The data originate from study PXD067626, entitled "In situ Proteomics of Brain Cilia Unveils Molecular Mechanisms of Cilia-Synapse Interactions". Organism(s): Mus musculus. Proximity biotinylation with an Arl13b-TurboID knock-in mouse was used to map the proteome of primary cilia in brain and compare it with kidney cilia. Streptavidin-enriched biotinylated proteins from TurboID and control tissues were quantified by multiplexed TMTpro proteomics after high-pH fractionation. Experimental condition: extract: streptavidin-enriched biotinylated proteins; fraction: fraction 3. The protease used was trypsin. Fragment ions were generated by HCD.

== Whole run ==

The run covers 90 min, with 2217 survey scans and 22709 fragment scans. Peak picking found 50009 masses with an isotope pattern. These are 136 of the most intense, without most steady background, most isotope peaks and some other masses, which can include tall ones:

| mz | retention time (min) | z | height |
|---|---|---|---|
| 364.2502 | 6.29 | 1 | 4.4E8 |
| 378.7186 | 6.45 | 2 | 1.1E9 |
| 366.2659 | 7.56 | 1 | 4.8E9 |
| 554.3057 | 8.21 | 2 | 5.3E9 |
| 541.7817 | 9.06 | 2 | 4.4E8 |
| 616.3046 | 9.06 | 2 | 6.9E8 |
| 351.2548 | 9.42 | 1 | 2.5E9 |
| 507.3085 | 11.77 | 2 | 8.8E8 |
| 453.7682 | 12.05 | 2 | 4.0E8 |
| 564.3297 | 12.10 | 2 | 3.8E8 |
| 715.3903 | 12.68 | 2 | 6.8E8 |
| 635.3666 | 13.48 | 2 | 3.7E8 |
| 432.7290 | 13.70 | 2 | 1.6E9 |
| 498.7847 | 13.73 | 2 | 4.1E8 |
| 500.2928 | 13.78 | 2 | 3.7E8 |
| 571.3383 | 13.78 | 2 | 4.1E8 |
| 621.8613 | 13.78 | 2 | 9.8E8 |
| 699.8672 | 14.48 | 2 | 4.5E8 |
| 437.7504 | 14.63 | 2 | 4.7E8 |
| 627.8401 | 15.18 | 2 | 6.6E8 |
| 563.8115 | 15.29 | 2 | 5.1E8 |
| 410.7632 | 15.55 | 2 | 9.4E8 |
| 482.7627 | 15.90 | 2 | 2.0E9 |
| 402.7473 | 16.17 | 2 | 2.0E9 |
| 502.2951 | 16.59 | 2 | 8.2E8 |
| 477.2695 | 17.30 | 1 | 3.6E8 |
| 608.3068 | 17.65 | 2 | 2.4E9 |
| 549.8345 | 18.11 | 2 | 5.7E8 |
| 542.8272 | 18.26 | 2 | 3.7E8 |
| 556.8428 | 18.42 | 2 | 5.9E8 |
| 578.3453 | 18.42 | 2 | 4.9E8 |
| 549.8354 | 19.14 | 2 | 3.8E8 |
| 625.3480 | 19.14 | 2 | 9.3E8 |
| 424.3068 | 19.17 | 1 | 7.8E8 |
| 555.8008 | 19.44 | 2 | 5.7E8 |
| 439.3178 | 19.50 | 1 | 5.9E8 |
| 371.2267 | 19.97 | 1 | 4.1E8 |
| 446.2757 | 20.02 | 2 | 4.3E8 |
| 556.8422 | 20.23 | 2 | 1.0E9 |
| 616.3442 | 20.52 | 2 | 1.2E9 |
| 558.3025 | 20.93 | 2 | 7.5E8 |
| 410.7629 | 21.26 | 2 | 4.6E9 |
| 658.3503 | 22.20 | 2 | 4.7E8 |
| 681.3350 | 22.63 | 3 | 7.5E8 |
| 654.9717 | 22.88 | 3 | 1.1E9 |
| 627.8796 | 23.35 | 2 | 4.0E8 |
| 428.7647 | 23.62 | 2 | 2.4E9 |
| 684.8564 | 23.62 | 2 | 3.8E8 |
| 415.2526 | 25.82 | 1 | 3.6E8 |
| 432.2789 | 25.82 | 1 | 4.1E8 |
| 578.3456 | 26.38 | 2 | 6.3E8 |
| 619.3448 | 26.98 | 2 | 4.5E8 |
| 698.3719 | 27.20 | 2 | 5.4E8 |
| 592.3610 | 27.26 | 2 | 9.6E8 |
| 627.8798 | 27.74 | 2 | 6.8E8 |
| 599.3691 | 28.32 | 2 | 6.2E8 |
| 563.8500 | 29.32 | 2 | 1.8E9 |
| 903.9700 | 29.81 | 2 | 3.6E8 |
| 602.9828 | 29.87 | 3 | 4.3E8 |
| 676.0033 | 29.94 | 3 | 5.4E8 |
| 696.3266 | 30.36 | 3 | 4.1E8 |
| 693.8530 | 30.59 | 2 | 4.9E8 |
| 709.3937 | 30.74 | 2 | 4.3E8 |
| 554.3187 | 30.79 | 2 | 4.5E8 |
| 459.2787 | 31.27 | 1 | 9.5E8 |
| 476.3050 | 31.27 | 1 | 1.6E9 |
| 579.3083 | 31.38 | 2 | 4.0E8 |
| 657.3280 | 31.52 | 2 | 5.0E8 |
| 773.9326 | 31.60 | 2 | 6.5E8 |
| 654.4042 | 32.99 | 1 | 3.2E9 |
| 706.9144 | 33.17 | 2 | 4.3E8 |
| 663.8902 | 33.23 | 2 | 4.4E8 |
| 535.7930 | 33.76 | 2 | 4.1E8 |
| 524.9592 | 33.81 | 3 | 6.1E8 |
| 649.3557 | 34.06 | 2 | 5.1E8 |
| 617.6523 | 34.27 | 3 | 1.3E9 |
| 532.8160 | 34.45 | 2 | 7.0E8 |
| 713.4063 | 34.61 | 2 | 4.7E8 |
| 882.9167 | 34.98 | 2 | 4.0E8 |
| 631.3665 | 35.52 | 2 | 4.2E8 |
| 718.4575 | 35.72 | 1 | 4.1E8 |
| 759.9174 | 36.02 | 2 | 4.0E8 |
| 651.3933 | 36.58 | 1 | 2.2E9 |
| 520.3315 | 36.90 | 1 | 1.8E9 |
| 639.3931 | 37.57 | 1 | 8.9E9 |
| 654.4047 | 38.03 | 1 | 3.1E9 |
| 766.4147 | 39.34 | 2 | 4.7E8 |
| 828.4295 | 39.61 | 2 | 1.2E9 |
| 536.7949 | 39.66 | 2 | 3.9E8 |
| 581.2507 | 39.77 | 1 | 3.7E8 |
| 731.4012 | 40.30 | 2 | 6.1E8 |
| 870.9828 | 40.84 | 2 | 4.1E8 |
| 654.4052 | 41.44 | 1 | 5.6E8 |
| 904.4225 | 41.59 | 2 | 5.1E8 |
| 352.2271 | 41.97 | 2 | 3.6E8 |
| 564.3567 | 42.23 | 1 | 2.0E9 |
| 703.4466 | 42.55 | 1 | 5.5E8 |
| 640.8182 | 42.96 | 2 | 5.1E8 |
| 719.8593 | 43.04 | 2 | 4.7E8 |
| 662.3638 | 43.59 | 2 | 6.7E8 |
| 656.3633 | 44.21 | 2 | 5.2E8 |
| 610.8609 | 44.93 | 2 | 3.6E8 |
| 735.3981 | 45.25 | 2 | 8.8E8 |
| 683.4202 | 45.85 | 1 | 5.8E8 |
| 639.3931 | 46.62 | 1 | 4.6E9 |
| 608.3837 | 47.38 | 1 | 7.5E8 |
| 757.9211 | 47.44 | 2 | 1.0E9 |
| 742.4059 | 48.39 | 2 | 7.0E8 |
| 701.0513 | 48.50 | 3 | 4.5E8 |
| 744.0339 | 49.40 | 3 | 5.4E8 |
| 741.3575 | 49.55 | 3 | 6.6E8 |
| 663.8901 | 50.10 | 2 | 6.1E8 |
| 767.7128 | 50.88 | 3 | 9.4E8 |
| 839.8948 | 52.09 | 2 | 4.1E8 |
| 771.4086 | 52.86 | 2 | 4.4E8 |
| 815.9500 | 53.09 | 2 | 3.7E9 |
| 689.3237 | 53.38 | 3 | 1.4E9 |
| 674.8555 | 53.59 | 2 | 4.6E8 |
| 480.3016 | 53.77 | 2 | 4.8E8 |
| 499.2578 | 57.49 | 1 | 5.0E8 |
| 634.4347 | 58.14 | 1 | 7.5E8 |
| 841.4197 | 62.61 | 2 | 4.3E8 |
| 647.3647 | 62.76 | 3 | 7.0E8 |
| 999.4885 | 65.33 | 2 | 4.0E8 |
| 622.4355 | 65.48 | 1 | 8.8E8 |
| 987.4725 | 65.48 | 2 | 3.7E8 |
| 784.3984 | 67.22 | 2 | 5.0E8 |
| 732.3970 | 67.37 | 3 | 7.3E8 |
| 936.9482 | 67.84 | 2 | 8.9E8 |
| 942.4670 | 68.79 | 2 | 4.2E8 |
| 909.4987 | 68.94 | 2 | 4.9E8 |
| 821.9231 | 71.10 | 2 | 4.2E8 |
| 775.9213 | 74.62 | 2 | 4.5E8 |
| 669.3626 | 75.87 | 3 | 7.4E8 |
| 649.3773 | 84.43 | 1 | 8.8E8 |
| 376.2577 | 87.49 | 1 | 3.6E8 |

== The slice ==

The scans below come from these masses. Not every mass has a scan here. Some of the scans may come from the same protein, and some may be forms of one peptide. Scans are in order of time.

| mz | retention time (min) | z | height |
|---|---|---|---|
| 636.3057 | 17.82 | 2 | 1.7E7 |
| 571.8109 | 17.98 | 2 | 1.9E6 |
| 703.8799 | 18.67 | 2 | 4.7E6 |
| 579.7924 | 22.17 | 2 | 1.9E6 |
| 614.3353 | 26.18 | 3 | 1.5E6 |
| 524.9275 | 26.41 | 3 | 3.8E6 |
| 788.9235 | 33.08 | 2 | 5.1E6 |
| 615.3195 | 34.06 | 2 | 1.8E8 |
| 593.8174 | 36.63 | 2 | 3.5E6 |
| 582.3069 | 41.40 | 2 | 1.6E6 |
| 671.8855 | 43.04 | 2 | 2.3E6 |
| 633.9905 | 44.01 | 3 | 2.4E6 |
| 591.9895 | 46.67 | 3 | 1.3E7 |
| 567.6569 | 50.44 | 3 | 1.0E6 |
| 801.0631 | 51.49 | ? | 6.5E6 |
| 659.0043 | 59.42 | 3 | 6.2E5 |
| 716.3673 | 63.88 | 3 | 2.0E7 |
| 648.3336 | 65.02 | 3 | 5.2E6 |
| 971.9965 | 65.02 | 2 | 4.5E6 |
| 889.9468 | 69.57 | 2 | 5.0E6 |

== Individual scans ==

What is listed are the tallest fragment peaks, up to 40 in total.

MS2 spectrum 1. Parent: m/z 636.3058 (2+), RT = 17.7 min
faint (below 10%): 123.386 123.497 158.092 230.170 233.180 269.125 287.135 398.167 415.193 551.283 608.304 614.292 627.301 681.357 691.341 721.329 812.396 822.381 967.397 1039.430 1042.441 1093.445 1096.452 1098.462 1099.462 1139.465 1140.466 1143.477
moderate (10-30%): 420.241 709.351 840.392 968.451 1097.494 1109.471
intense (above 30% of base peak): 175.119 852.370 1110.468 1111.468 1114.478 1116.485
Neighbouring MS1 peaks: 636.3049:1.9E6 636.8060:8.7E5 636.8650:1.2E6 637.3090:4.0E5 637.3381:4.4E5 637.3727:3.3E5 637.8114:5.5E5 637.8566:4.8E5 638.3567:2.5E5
Fragment annotation: y1 = 175.119, y6 = 721.329, y7 = 852.370, b1 = 420.241, b2 = 551.283, b3 = 608.304, b4 = 709.351, b5 = 840.392, b6 = 968.451, b7 = 1097.494, y1-NH3 = 158.092, y2-NH3 = 287.135, y3-NH3 = 415.193, b4-H2O = 691.341, b5-H2O = 822.381, a4 = 681.357, a5 = 812.396, prec-H2O++ = 627.301
Rank 1: (+304.21)-DMGTMQER
Probability correct: 0.99
Could also be: none found
Protein: ATP synthase F(1) complex catalytic subunit beta, mitochondrial (Atp5f1b, P56480)

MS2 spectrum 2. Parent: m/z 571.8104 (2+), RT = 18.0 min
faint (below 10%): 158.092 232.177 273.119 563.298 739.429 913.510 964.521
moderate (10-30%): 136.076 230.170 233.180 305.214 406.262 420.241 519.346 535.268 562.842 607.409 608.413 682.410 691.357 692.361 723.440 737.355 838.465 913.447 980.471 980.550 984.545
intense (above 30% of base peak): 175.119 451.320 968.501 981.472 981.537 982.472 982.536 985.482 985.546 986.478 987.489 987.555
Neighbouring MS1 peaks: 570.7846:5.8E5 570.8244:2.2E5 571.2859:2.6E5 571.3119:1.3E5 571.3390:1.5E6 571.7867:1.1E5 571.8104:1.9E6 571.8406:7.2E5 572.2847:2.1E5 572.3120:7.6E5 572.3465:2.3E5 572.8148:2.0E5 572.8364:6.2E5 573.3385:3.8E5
Fragment annotation: y1 = 175.119, y6 = 737.355, b1 = 406.262, b2 = 519.346, b3 = 682.410, b4 = 739.429, b6 = 968.501, y1-NH3 = 158.092, y2-NH3 = 273.119, prec-NH3++ = 563.298, Y immonium = 136.076, intact tag = 305.214
Rank 1: (+304.21)-TLYGNDR
Probability correct: 0.95
Could also be: none found
Protein: Glutamate receptor ionotropic, kainate 3 (Grik3, B1AS29)

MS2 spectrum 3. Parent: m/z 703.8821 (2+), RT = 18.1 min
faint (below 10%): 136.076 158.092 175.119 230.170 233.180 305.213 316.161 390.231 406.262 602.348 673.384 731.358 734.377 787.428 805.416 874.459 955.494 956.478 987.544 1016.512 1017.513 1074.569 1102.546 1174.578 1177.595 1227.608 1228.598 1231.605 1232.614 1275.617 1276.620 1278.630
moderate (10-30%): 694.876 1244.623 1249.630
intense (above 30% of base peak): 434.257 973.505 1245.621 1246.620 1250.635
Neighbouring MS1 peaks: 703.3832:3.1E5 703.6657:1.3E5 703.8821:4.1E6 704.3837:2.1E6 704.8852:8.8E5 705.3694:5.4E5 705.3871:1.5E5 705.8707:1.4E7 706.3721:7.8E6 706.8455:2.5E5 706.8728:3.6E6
Fragment annotation: y1 = 175.119, y8 = 734.377, y9 = 805.416, y11 = 973.505, b1 = 434.257, b3 = 602.348, b4 = 673.384, b6 = 787.428, b7 = 874.459, b8 = 987.544, b9 = 1074.569, y1-NH3 = 158.092, y3-NH3 = 316.161, y11-H2O = 955.494, y11-NH3 = 956.478, a1 = 406.262, prec-H2O++ = 694.876, intact tag = 305.213
Rank 1: (+304.21)-EPAAGGSLSGTR
Probability correct: 0.99
Could also be: none found
Protein: TBC1 domain family member 10A (Tbc1d10a, P58802)

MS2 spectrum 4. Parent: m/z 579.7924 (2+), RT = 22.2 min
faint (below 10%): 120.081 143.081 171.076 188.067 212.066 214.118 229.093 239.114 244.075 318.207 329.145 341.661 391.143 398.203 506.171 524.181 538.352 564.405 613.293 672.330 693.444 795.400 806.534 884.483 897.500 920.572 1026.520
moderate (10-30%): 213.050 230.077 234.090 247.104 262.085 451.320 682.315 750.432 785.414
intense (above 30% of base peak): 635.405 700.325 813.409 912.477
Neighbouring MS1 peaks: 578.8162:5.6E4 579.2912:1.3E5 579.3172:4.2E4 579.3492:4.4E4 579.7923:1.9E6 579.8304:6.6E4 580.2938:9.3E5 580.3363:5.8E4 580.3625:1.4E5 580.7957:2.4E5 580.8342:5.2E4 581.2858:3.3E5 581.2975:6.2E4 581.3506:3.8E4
Fragment annotation: y1 = 451.320, y2 = 538.352, y3 = 635.405, y4 = 750.432, y5 = 897.500, b2 = 262.085, b4 = 524.181, b2-H2O = 244.075, b3-H2O = 391.143, b4-H2O = 506.171, a2 = 234.090, F immonium = 120.081
Rank 1: C(+57.02)TFDPSK(+304.21)
Probability correct: 0.99
Could also be: none found
Protein: Glypican-5 (Gpc5, Q8CAL5) (or a close relative)

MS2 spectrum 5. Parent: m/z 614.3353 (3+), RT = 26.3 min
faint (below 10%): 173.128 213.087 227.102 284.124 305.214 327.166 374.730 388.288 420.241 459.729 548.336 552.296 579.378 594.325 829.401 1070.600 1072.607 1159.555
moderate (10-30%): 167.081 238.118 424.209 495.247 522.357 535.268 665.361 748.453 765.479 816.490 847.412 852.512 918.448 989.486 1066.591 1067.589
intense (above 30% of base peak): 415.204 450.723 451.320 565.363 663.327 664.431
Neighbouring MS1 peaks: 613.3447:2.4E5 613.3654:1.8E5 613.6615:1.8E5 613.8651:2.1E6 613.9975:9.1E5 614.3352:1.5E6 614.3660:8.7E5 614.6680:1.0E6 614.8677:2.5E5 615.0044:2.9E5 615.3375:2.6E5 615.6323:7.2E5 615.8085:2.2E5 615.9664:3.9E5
Fragment annotation: y1 = 451.320, y2 = 565.363, y3 = 664.431, y4 = 765.479, y5 = 852.512, b1 = 420.241, b2 = 535.268, b3 = 663.327, b5 = 847.412, b6 = 918.448, b7 = 989.486, y2-NH3 = 548.336, y4-NH3 = 748.453, y4-NH3++ = 374.730, b5-H2O = 829.401, b9-H2O = 1159.555, int PSAA = 327.166, intact tag = 305.214
Rank 1: (+304.21)-DDQPSAASTVNK(+304.21)
Probability correct: 0.99
Could also be: none found
Protein: Rho family-interacting cell polarization regulator 1 (Ripor1, Q68FE6)

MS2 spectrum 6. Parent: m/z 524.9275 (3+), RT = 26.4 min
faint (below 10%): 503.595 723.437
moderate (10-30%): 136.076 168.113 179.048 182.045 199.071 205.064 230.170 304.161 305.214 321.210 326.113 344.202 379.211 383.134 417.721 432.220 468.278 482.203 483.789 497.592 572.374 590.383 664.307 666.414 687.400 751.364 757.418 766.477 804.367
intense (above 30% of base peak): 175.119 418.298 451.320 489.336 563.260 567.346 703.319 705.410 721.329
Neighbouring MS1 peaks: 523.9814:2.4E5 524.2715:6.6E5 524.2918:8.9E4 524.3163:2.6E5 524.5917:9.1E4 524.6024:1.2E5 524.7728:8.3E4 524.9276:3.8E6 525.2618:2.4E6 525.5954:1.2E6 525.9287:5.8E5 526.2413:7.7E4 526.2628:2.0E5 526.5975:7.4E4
Fragment annotation: y1 = 175.119, y2 = 304.161, y3 = 432.220, y4 = 563.260, y5 = 664.307, y6 = 721.329, b1 = 418.298, b2 = 489.336, b3 = 590.383, b4 = 705.410, y6-H2O = 703.319, y7-CH4SO = 804.367, b3-H2O = 572.374, b4-H2O = 687.400, prec-CH4SO+++ = 503.595, int M(+15.99)G = 205.064, intact tag = 305.214
Rank 1: (+304.21)-LATDM(+15.99)GTMQER
Probability correct: 0.99
Could also be: none found
Protein: ATP synthase F(1) complex catalytic subunit beta, mitochondrial (Atp5f1b, P56480)

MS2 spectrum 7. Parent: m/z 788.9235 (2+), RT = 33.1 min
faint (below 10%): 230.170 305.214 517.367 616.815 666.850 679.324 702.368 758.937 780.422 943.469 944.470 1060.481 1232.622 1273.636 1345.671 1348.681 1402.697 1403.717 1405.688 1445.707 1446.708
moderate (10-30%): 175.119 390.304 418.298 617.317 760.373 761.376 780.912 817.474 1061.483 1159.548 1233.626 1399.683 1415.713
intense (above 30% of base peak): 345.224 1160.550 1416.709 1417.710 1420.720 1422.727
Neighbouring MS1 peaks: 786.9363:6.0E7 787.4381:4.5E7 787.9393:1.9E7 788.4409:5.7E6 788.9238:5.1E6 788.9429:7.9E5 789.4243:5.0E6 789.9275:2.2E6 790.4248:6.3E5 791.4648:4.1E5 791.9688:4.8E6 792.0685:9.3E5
Fragment annotation: y1 = 175.119, y3 = 345.224, y6 = 760.373, y9 = 1060.481, y10 = 1159.548, b1 = 418.298, b2 = 517.367, b5 = 817.474, b8 = 1232.622, b8++ = 616.815, a1 = 390.304, intact tag = 305.214
Rank 1: (+304.21)-IVGNEHYDVAR
Probability correct: 0.99
Could also be: none found
Protein: ATP synthase F(1) complex catalytic subunit beta, mitochondrial (Atp5f1b, P56480)

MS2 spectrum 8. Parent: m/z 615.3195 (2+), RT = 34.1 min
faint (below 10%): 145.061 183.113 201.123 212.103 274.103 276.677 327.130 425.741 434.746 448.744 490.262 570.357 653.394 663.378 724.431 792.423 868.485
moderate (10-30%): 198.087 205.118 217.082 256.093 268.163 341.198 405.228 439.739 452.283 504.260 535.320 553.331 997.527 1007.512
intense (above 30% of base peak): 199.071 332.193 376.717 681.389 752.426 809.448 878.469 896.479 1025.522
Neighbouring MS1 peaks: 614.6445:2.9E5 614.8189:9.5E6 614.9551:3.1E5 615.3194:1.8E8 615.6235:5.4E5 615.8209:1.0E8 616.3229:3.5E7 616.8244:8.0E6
Fragment annotation: y2 = 205.118, b1 = 452.283, b2 = 553.331, b3 = 681.389, b4 = 752.426, b5 = 809.448, b6 = 896.479, b7 = 1025.522, b2-H2O = 535.320, b3-H2O = 663.378, b5-NH3 = 792.423, b6-H2O = 878.469, b7-H2O = 1007.512, a3 = 653.394, a4 = 724.431, a6 = 868.485, a7 = 997.527, int GS = 145.061, int SE-H2O = 199.071, int SE = 217.082, int GSE-H2O = 256.093, int GSE = 274.103
Rank 1: (+304.21)-FTQAGSEVS
Probability correct: 0.99
Could also be: none found
Protein: ATP synthase F(1) complex catalytic subunit beta, mitochondrial (Atp5f1b, P56480)

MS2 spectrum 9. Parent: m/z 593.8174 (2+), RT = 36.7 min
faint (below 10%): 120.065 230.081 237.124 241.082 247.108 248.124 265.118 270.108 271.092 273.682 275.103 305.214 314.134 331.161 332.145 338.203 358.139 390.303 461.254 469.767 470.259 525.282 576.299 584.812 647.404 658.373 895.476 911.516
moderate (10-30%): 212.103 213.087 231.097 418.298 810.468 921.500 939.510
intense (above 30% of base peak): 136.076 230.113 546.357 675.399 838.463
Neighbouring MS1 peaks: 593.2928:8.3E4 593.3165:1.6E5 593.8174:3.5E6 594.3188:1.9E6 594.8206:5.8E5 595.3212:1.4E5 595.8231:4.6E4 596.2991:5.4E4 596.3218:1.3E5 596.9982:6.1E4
Fragment annotation: y1 = 120.065, y2 = 248.124, b1 = 418.298, b2 = 546.357, b3 = 675.399, b4 = 838.463, b5 = 939.510, y2-H2O = 230.113, y2-NH3 = 231.097, y3-H2O = 331.161, y3-NH3 = 332.145, b3-NH3 = 658.373, b5-H2O = 921.500, a1 = 390.303, a3 = 647.404, a4 = 810.468, a5 = 911.516, prec-H2O++ = 584.812, int YT-CO = 237.124, int YT-H2O = 247.108, int YT = 265.118, Y immonium = 136.076, intact tag = 305.214
Rank 1: (+304.21)-LQEYTQT
Probability correct: 0.99
Could also be: none found
Protein: Calretinin (Calb2, Q08331)

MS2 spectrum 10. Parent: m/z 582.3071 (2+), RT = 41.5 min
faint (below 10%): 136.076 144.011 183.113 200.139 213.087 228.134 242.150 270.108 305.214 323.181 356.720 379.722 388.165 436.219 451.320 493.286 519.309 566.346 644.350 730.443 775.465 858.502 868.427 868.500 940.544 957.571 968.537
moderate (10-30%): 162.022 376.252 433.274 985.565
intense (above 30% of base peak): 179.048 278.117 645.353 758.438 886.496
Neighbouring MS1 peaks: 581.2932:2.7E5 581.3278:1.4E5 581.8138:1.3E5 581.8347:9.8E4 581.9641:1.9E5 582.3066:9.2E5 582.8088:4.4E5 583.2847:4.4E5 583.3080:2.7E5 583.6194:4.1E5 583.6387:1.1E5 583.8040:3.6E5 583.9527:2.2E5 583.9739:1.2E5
Fragment annotation: y1 = 179.048, y2 = 278.117, b1 = 376.252, b2 = 433.274, b4 = 645.353, b5 = 758.438, b6 = 886.496, b7 = 985.565, y3-H2O = 388.165, b7-NH3 = 968.537, a5 = 730.443, a6 = 858.502, a7 = 957.571, int QV-CO = 200.139, int PD = 213.087, int QV = 228.134, int LQ = 242.150, int GPD = 270.108, intact tag = 305.214
Rank 1: (+304.21)-AGPDLQVC(+57.02)
Probability correct: 0.99
Could also be: none found
Protein: Glypican-5 (Gpc5, Q8CAL5)

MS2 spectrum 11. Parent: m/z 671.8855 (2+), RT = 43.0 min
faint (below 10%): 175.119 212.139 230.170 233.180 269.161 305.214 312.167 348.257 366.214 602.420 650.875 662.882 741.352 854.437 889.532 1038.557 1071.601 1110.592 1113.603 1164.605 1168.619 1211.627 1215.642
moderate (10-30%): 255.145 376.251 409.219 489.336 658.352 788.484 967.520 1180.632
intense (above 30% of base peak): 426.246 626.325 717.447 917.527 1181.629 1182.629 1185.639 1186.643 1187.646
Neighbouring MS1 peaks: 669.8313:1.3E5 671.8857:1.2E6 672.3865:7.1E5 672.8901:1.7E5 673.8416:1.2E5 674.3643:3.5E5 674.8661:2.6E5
Fragment annotation: y1 = 175.119, y4 = 426.246, y6 = 626.325, y7 = 741.352, y8 = 854.437, y9 = 967.520, b1 = 376.251, b2 = 489.336, b3 = 602.420, b4 = 717.447, b5 = 788.484, b6 = 917.527, b8 = 1071.601, y2-NH3 = 255.145, y3-NH3 = 312.167, y4-NH3 = 409.219, a1 = 348.257, a6 = 889.532, prec-H2O++ = 662.882, intact tag = 305.214
Rank 1: (+304.21)-AILDAEPGPR
Probability correct: 0.99
Could also be: none found
Protein: TBC1 domain family member 10A (Tbc1d10a, P58802)

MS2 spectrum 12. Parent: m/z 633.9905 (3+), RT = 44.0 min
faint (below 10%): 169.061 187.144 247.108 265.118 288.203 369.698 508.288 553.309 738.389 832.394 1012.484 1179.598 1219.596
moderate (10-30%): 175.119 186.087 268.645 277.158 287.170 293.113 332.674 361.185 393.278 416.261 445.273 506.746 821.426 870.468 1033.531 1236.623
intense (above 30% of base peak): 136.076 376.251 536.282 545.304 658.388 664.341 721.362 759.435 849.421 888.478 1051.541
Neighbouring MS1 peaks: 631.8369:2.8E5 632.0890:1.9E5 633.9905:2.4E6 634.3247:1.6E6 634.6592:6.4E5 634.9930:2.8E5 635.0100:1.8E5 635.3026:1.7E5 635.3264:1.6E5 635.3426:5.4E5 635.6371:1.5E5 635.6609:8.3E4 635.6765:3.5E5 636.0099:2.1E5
Fragment annotation: y1 = 175.119, y2 = 288.203, y3 = 416.261, y4 = 545.304, y5 = 658.388, y6 = 759.435, y7 = 888.478, y8 = 1051.541, y9 = 1179.598, y10 = 1236.623, b1 = 376.251, b2 = 536.282, b3 = 664.341, b4 = 721.362, b5 = 849.421, b6 = 1012.484, y7-H2O = 870.468, y8-H2O = 1033.531, y10-NH3 = 1219.596, b5-NH3 = 832.394, a2 = 508.288, a5 = 821.426, int QG = 186.087, int YE-CO = 265.118, int YE = 293.113, Y immonium = 136.076
Rank 1: (+304.21)-AC(+57.02)QGQYETIEQLR
Probability correct: 0.99
Could also be: none found
Protein: TBC1 domain family member 10A (Tbc1d10a, P58802)

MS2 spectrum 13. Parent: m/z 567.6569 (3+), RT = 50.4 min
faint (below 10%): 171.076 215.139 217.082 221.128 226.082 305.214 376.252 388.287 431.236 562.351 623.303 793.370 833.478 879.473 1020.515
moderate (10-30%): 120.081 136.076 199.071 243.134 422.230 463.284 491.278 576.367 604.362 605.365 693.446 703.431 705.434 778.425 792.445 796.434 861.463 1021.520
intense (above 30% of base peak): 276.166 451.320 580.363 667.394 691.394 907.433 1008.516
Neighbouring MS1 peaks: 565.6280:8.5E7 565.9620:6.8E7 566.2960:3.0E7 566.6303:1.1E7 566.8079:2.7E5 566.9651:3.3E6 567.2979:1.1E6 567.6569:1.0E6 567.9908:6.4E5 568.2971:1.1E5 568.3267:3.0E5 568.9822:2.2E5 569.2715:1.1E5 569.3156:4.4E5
Fragment annotation: y1 = 451.320, y2 = 580.363, y3 = 693.446, b1 = 376.252, b2 = 463.284, b3 = 576.367, b4 = 691.394, b5 = 792.445, b6 = 879.473, b7 = 1008.516, y2-H2O = 562.351, b6-H2O = 861.463, int DT-H2O = 199.071, int EL-CO = 215.139, int DT = 217.082, int EL = 243.134, intact tag = 305.214
Rank 1: (+304.21)-ASLDTSELEK(+304.21)
Probability correct: 0.99
Could also be: none found
Protein: Triple functional domain protein (Trio, Q0KL02)

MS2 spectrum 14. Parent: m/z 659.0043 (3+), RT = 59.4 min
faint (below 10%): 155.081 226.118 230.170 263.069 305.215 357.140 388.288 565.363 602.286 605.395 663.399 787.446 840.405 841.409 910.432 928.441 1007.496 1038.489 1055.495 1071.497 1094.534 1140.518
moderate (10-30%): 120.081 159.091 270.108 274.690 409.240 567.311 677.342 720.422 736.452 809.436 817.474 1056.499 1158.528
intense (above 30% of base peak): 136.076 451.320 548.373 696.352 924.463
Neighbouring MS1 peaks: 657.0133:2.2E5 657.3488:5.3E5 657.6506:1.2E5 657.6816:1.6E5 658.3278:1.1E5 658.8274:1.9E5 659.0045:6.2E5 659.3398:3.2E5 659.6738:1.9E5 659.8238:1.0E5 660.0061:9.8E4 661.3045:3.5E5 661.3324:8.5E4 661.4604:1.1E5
Fragment annotation: y1 = 451.320, y2 = 548.373, y2++ = 274.690, y3 = 663.399, y4 = 720.422, y5 = 817.474, y5++ = 409.240, b2 = 567.311, b3 = 696.352, b4 = 809.436, b5 = 924.463, b6 = 1071.497, b7 = 1158.528, b6-CH4SO = 1007.496, b7-CH4SO = 1094.534, b7-H2O = 1140.518, int PG = 155.081, int DM(+15.99) = 263.069, int PGD = 270.108, int SPGD = 357.140, F immonium = 120.081, intact tag = 305.215
Rank 1: (+304.21)-FDELDM(+15.99)SPGDPK(+304.21)
Probability correct: 0.99
Could also be: none found
Protein: TBC1 domain family member 10A (Tbc1d10a, P58802)

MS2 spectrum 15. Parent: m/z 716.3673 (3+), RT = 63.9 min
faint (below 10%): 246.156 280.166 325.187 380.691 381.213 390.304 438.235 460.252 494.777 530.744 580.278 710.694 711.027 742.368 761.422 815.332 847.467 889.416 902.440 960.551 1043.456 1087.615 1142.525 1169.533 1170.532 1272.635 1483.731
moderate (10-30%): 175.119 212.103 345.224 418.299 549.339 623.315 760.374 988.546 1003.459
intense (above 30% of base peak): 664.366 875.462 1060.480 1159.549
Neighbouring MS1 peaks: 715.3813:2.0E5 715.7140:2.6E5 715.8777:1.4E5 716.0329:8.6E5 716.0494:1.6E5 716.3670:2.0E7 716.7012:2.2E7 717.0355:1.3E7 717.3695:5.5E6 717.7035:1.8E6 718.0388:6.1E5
Relative to scan 7, the neutral mass is about 570.25 Da heavier. Shared peaks include that scan's b1, y1, y3, y6, y9 and y10. Shifted by that mass: scan 7's b2 to 1087.615 (b7 here).
Fragment annotation: y1 = 175.119, y2 = 246.156, y3 = 345.224, y4 = 460.252, y5 = 623.315, y6 = 760.374, y6++ = 380.691, y7 = 889.416, y8 = 1003.459, y9 = 1060.480, y9++ = 530.744, y10 = 1159.549, y10++ = 580.278, y11 = 1272.635, y13 = 1483.731, y13++ = 742.368, b1 = 418.299, b2 = 549.339, b3 = 664.366, b4 = 761.422, b5 = 875.462, b6 = 988.546, b7 = 1087.615, y9-NH3 = 1043.456, y10-NH3 = 1142.525, a1 = 390.304, a5 = 847.467, a6 = 960.551, prec-NH3+++ = 710.694, int PN = 212.103, int PNI = 325.187, prec-NH3+++ isotope = 711.027
Rank 1: (+304.21)-IMDPNIVGNEHYDVAR
Probability correct: 0.99
Could also be: none found
Protein: ATP synthase F(1) complex catalytic subunit beta, mitochondrial (Atp5f1b, P56480)

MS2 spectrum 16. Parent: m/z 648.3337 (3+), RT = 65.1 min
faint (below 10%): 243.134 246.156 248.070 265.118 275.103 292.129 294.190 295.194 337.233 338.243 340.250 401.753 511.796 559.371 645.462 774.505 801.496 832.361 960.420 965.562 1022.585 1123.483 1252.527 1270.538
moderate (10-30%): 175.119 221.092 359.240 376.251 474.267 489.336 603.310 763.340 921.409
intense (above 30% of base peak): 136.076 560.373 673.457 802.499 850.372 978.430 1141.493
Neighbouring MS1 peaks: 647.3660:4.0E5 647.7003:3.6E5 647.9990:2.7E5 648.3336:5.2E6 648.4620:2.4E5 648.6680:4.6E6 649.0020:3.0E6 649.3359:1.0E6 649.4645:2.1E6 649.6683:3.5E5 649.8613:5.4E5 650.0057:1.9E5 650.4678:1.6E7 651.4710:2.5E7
Fragment annotation: y1 = 175.119, y2 = 246.156, y3 = 359.240, y4 = 474.267, y5 = 603.310, y6 = 763.340, y7 = 850.372, y8 = 921.409, y9 = 978.430, y10 = 1141.493, y11 = 1270.538, b1 = 376.251, b2 = 489.336, b3 = 560.373, b4 = 673.457, b5 = 802.499, b6 = 965.562, b7 = 1022.585, y7-H2O = 832.361, y9-H2O = 960.420, y10-H2O = 1123.483, y11-H2O = 1252.527, a4 = 645.462, a5 = 774.505, int YG = 221.092, int LE = 243.134, int SC(+57.02) = 248.070, int YGA = 292.129, Y immonium = 136.076
Rank 1: (+304.21)-ALALEYGASC(+57.02)EDIAR
Probability correct: 0.99
Could also be: none found
Protein: Dihydrolipoyl dehydrogenase, mitochondrial (Dld, O08749)

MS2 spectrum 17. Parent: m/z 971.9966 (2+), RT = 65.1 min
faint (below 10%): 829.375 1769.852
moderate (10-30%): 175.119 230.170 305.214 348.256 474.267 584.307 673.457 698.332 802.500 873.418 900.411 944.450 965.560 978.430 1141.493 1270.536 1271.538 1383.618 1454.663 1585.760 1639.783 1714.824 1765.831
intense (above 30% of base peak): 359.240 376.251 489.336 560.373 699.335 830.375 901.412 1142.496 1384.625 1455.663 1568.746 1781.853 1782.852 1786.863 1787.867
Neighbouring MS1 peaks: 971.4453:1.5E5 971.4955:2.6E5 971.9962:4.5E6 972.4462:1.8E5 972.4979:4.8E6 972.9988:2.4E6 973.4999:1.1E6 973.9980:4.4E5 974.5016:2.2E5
The same neutral mass as scan 16, in a different charge state and at about the same time. The peaks in common include scan 16's b5, b6, y1, y3, y4, y9, y10 and y11.
Fragment annotation: y1 = 175.119, y3 = 359.240, y4 = 474.267, y9 = 978.430, y10 = 1141.493, y11 = 1270.536, y12 = 1383.618, y13 = 1454.663, b1 = 376.251, b2 = 489.336, b3 = 560.373, b4 = 673.457, b5 = 802.500, b6 = 965.560, a1 = 348.256, intact tag = 305.214
Rank 1: (+304.21)-ALALEYGASC(+57.02)EDIAR
Probability correct: 0.99
Could also be: none found
Protein: Dihydrolipoyl dehydrogenase, mitochondrial (Dld, O08749)

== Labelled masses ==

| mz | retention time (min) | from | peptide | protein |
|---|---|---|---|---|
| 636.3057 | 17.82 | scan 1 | (+304.21)-DMGTMQER | Atp5f1b |
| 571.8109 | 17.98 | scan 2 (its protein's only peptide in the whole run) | (+304.21)-TLYGNDR | Grik3 (rests on one peptide) |
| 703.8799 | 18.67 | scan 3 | (+304.21)-EPAAGGSLSGTR | Tbc1d10a |
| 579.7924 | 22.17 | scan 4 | C(+57.02)TFDPSK(+304.21) | Gpc5 (or a close relative) |
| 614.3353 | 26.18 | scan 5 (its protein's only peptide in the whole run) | (+304.21)-DDQPSAASTVNK(+304.21) | Ripor1 (rests on one peptide) |
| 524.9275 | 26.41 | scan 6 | (+304.21)-LATDM(+15.99)GTMQER | Atp5f1b |
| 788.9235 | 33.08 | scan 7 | (+304.21)-IVGNEHYDVAR | Atp5f1b |
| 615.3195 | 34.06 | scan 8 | (+304.21)-FTQAGSEVS | Atp5f1b |
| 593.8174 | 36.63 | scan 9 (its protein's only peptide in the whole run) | (+304.21)-LQEYTQT | Calb2 (rests on one peptide) |
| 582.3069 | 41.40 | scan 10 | (+304.21)-AGPDLQVC(+57.02) | Gpc5 |
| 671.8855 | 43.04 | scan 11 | (+304.21)-AILDAEPGPR | Tbc1d10a |
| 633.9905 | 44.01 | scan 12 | (+304.21)-AC(+57.02)QGQYETIEQLR | Tbc1d10a |
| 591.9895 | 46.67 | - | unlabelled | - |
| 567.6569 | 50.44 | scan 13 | (+304.21)-ASLDTSELEK(+304.21) | Trio |
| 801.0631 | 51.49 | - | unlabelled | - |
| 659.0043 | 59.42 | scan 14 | (+304.21)-FDELDM(+15.99)SPGDPK(+304.21) | Tbc1d10a |
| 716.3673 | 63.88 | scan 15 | (+304.21)-IMDPNIVGNEHYDVAR | Atp5f1b |
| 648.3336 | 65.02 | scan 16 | (+304.21)-ALALEYGASC(+57.02)EDIAR | Dld |
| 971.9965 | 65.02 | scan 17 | (+304.21)-ALALEYGASC(+57.02)EDIAR | Dld |
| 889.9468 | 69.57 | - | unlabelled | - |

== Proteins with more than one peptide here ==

- Scans 1, 6, 7, 8 and 15: 5 peptides of ATP synthase F(1) complex catalytic subunit beta, mitochondrial (Atp5f1b, P56480). These scans cover residues 311-319, 335-345 and 407-422 of its 529 residues.
- Scans 3, 11, 12 and 14: 4 peptides of TBC1 domain family member 10A (Tbc1d10a, P58802). These scans cover residues 12-23, 138-149, 323-335 and 392-401 of its 500 residues.
- Scans 4 and 10: 2 peptides of Glypican-5 (Gpc5, Q8CAL5). These scans cover residues 54-61 and 358-364 of its 572 residues. 1 of the peptides could also come from a close relative.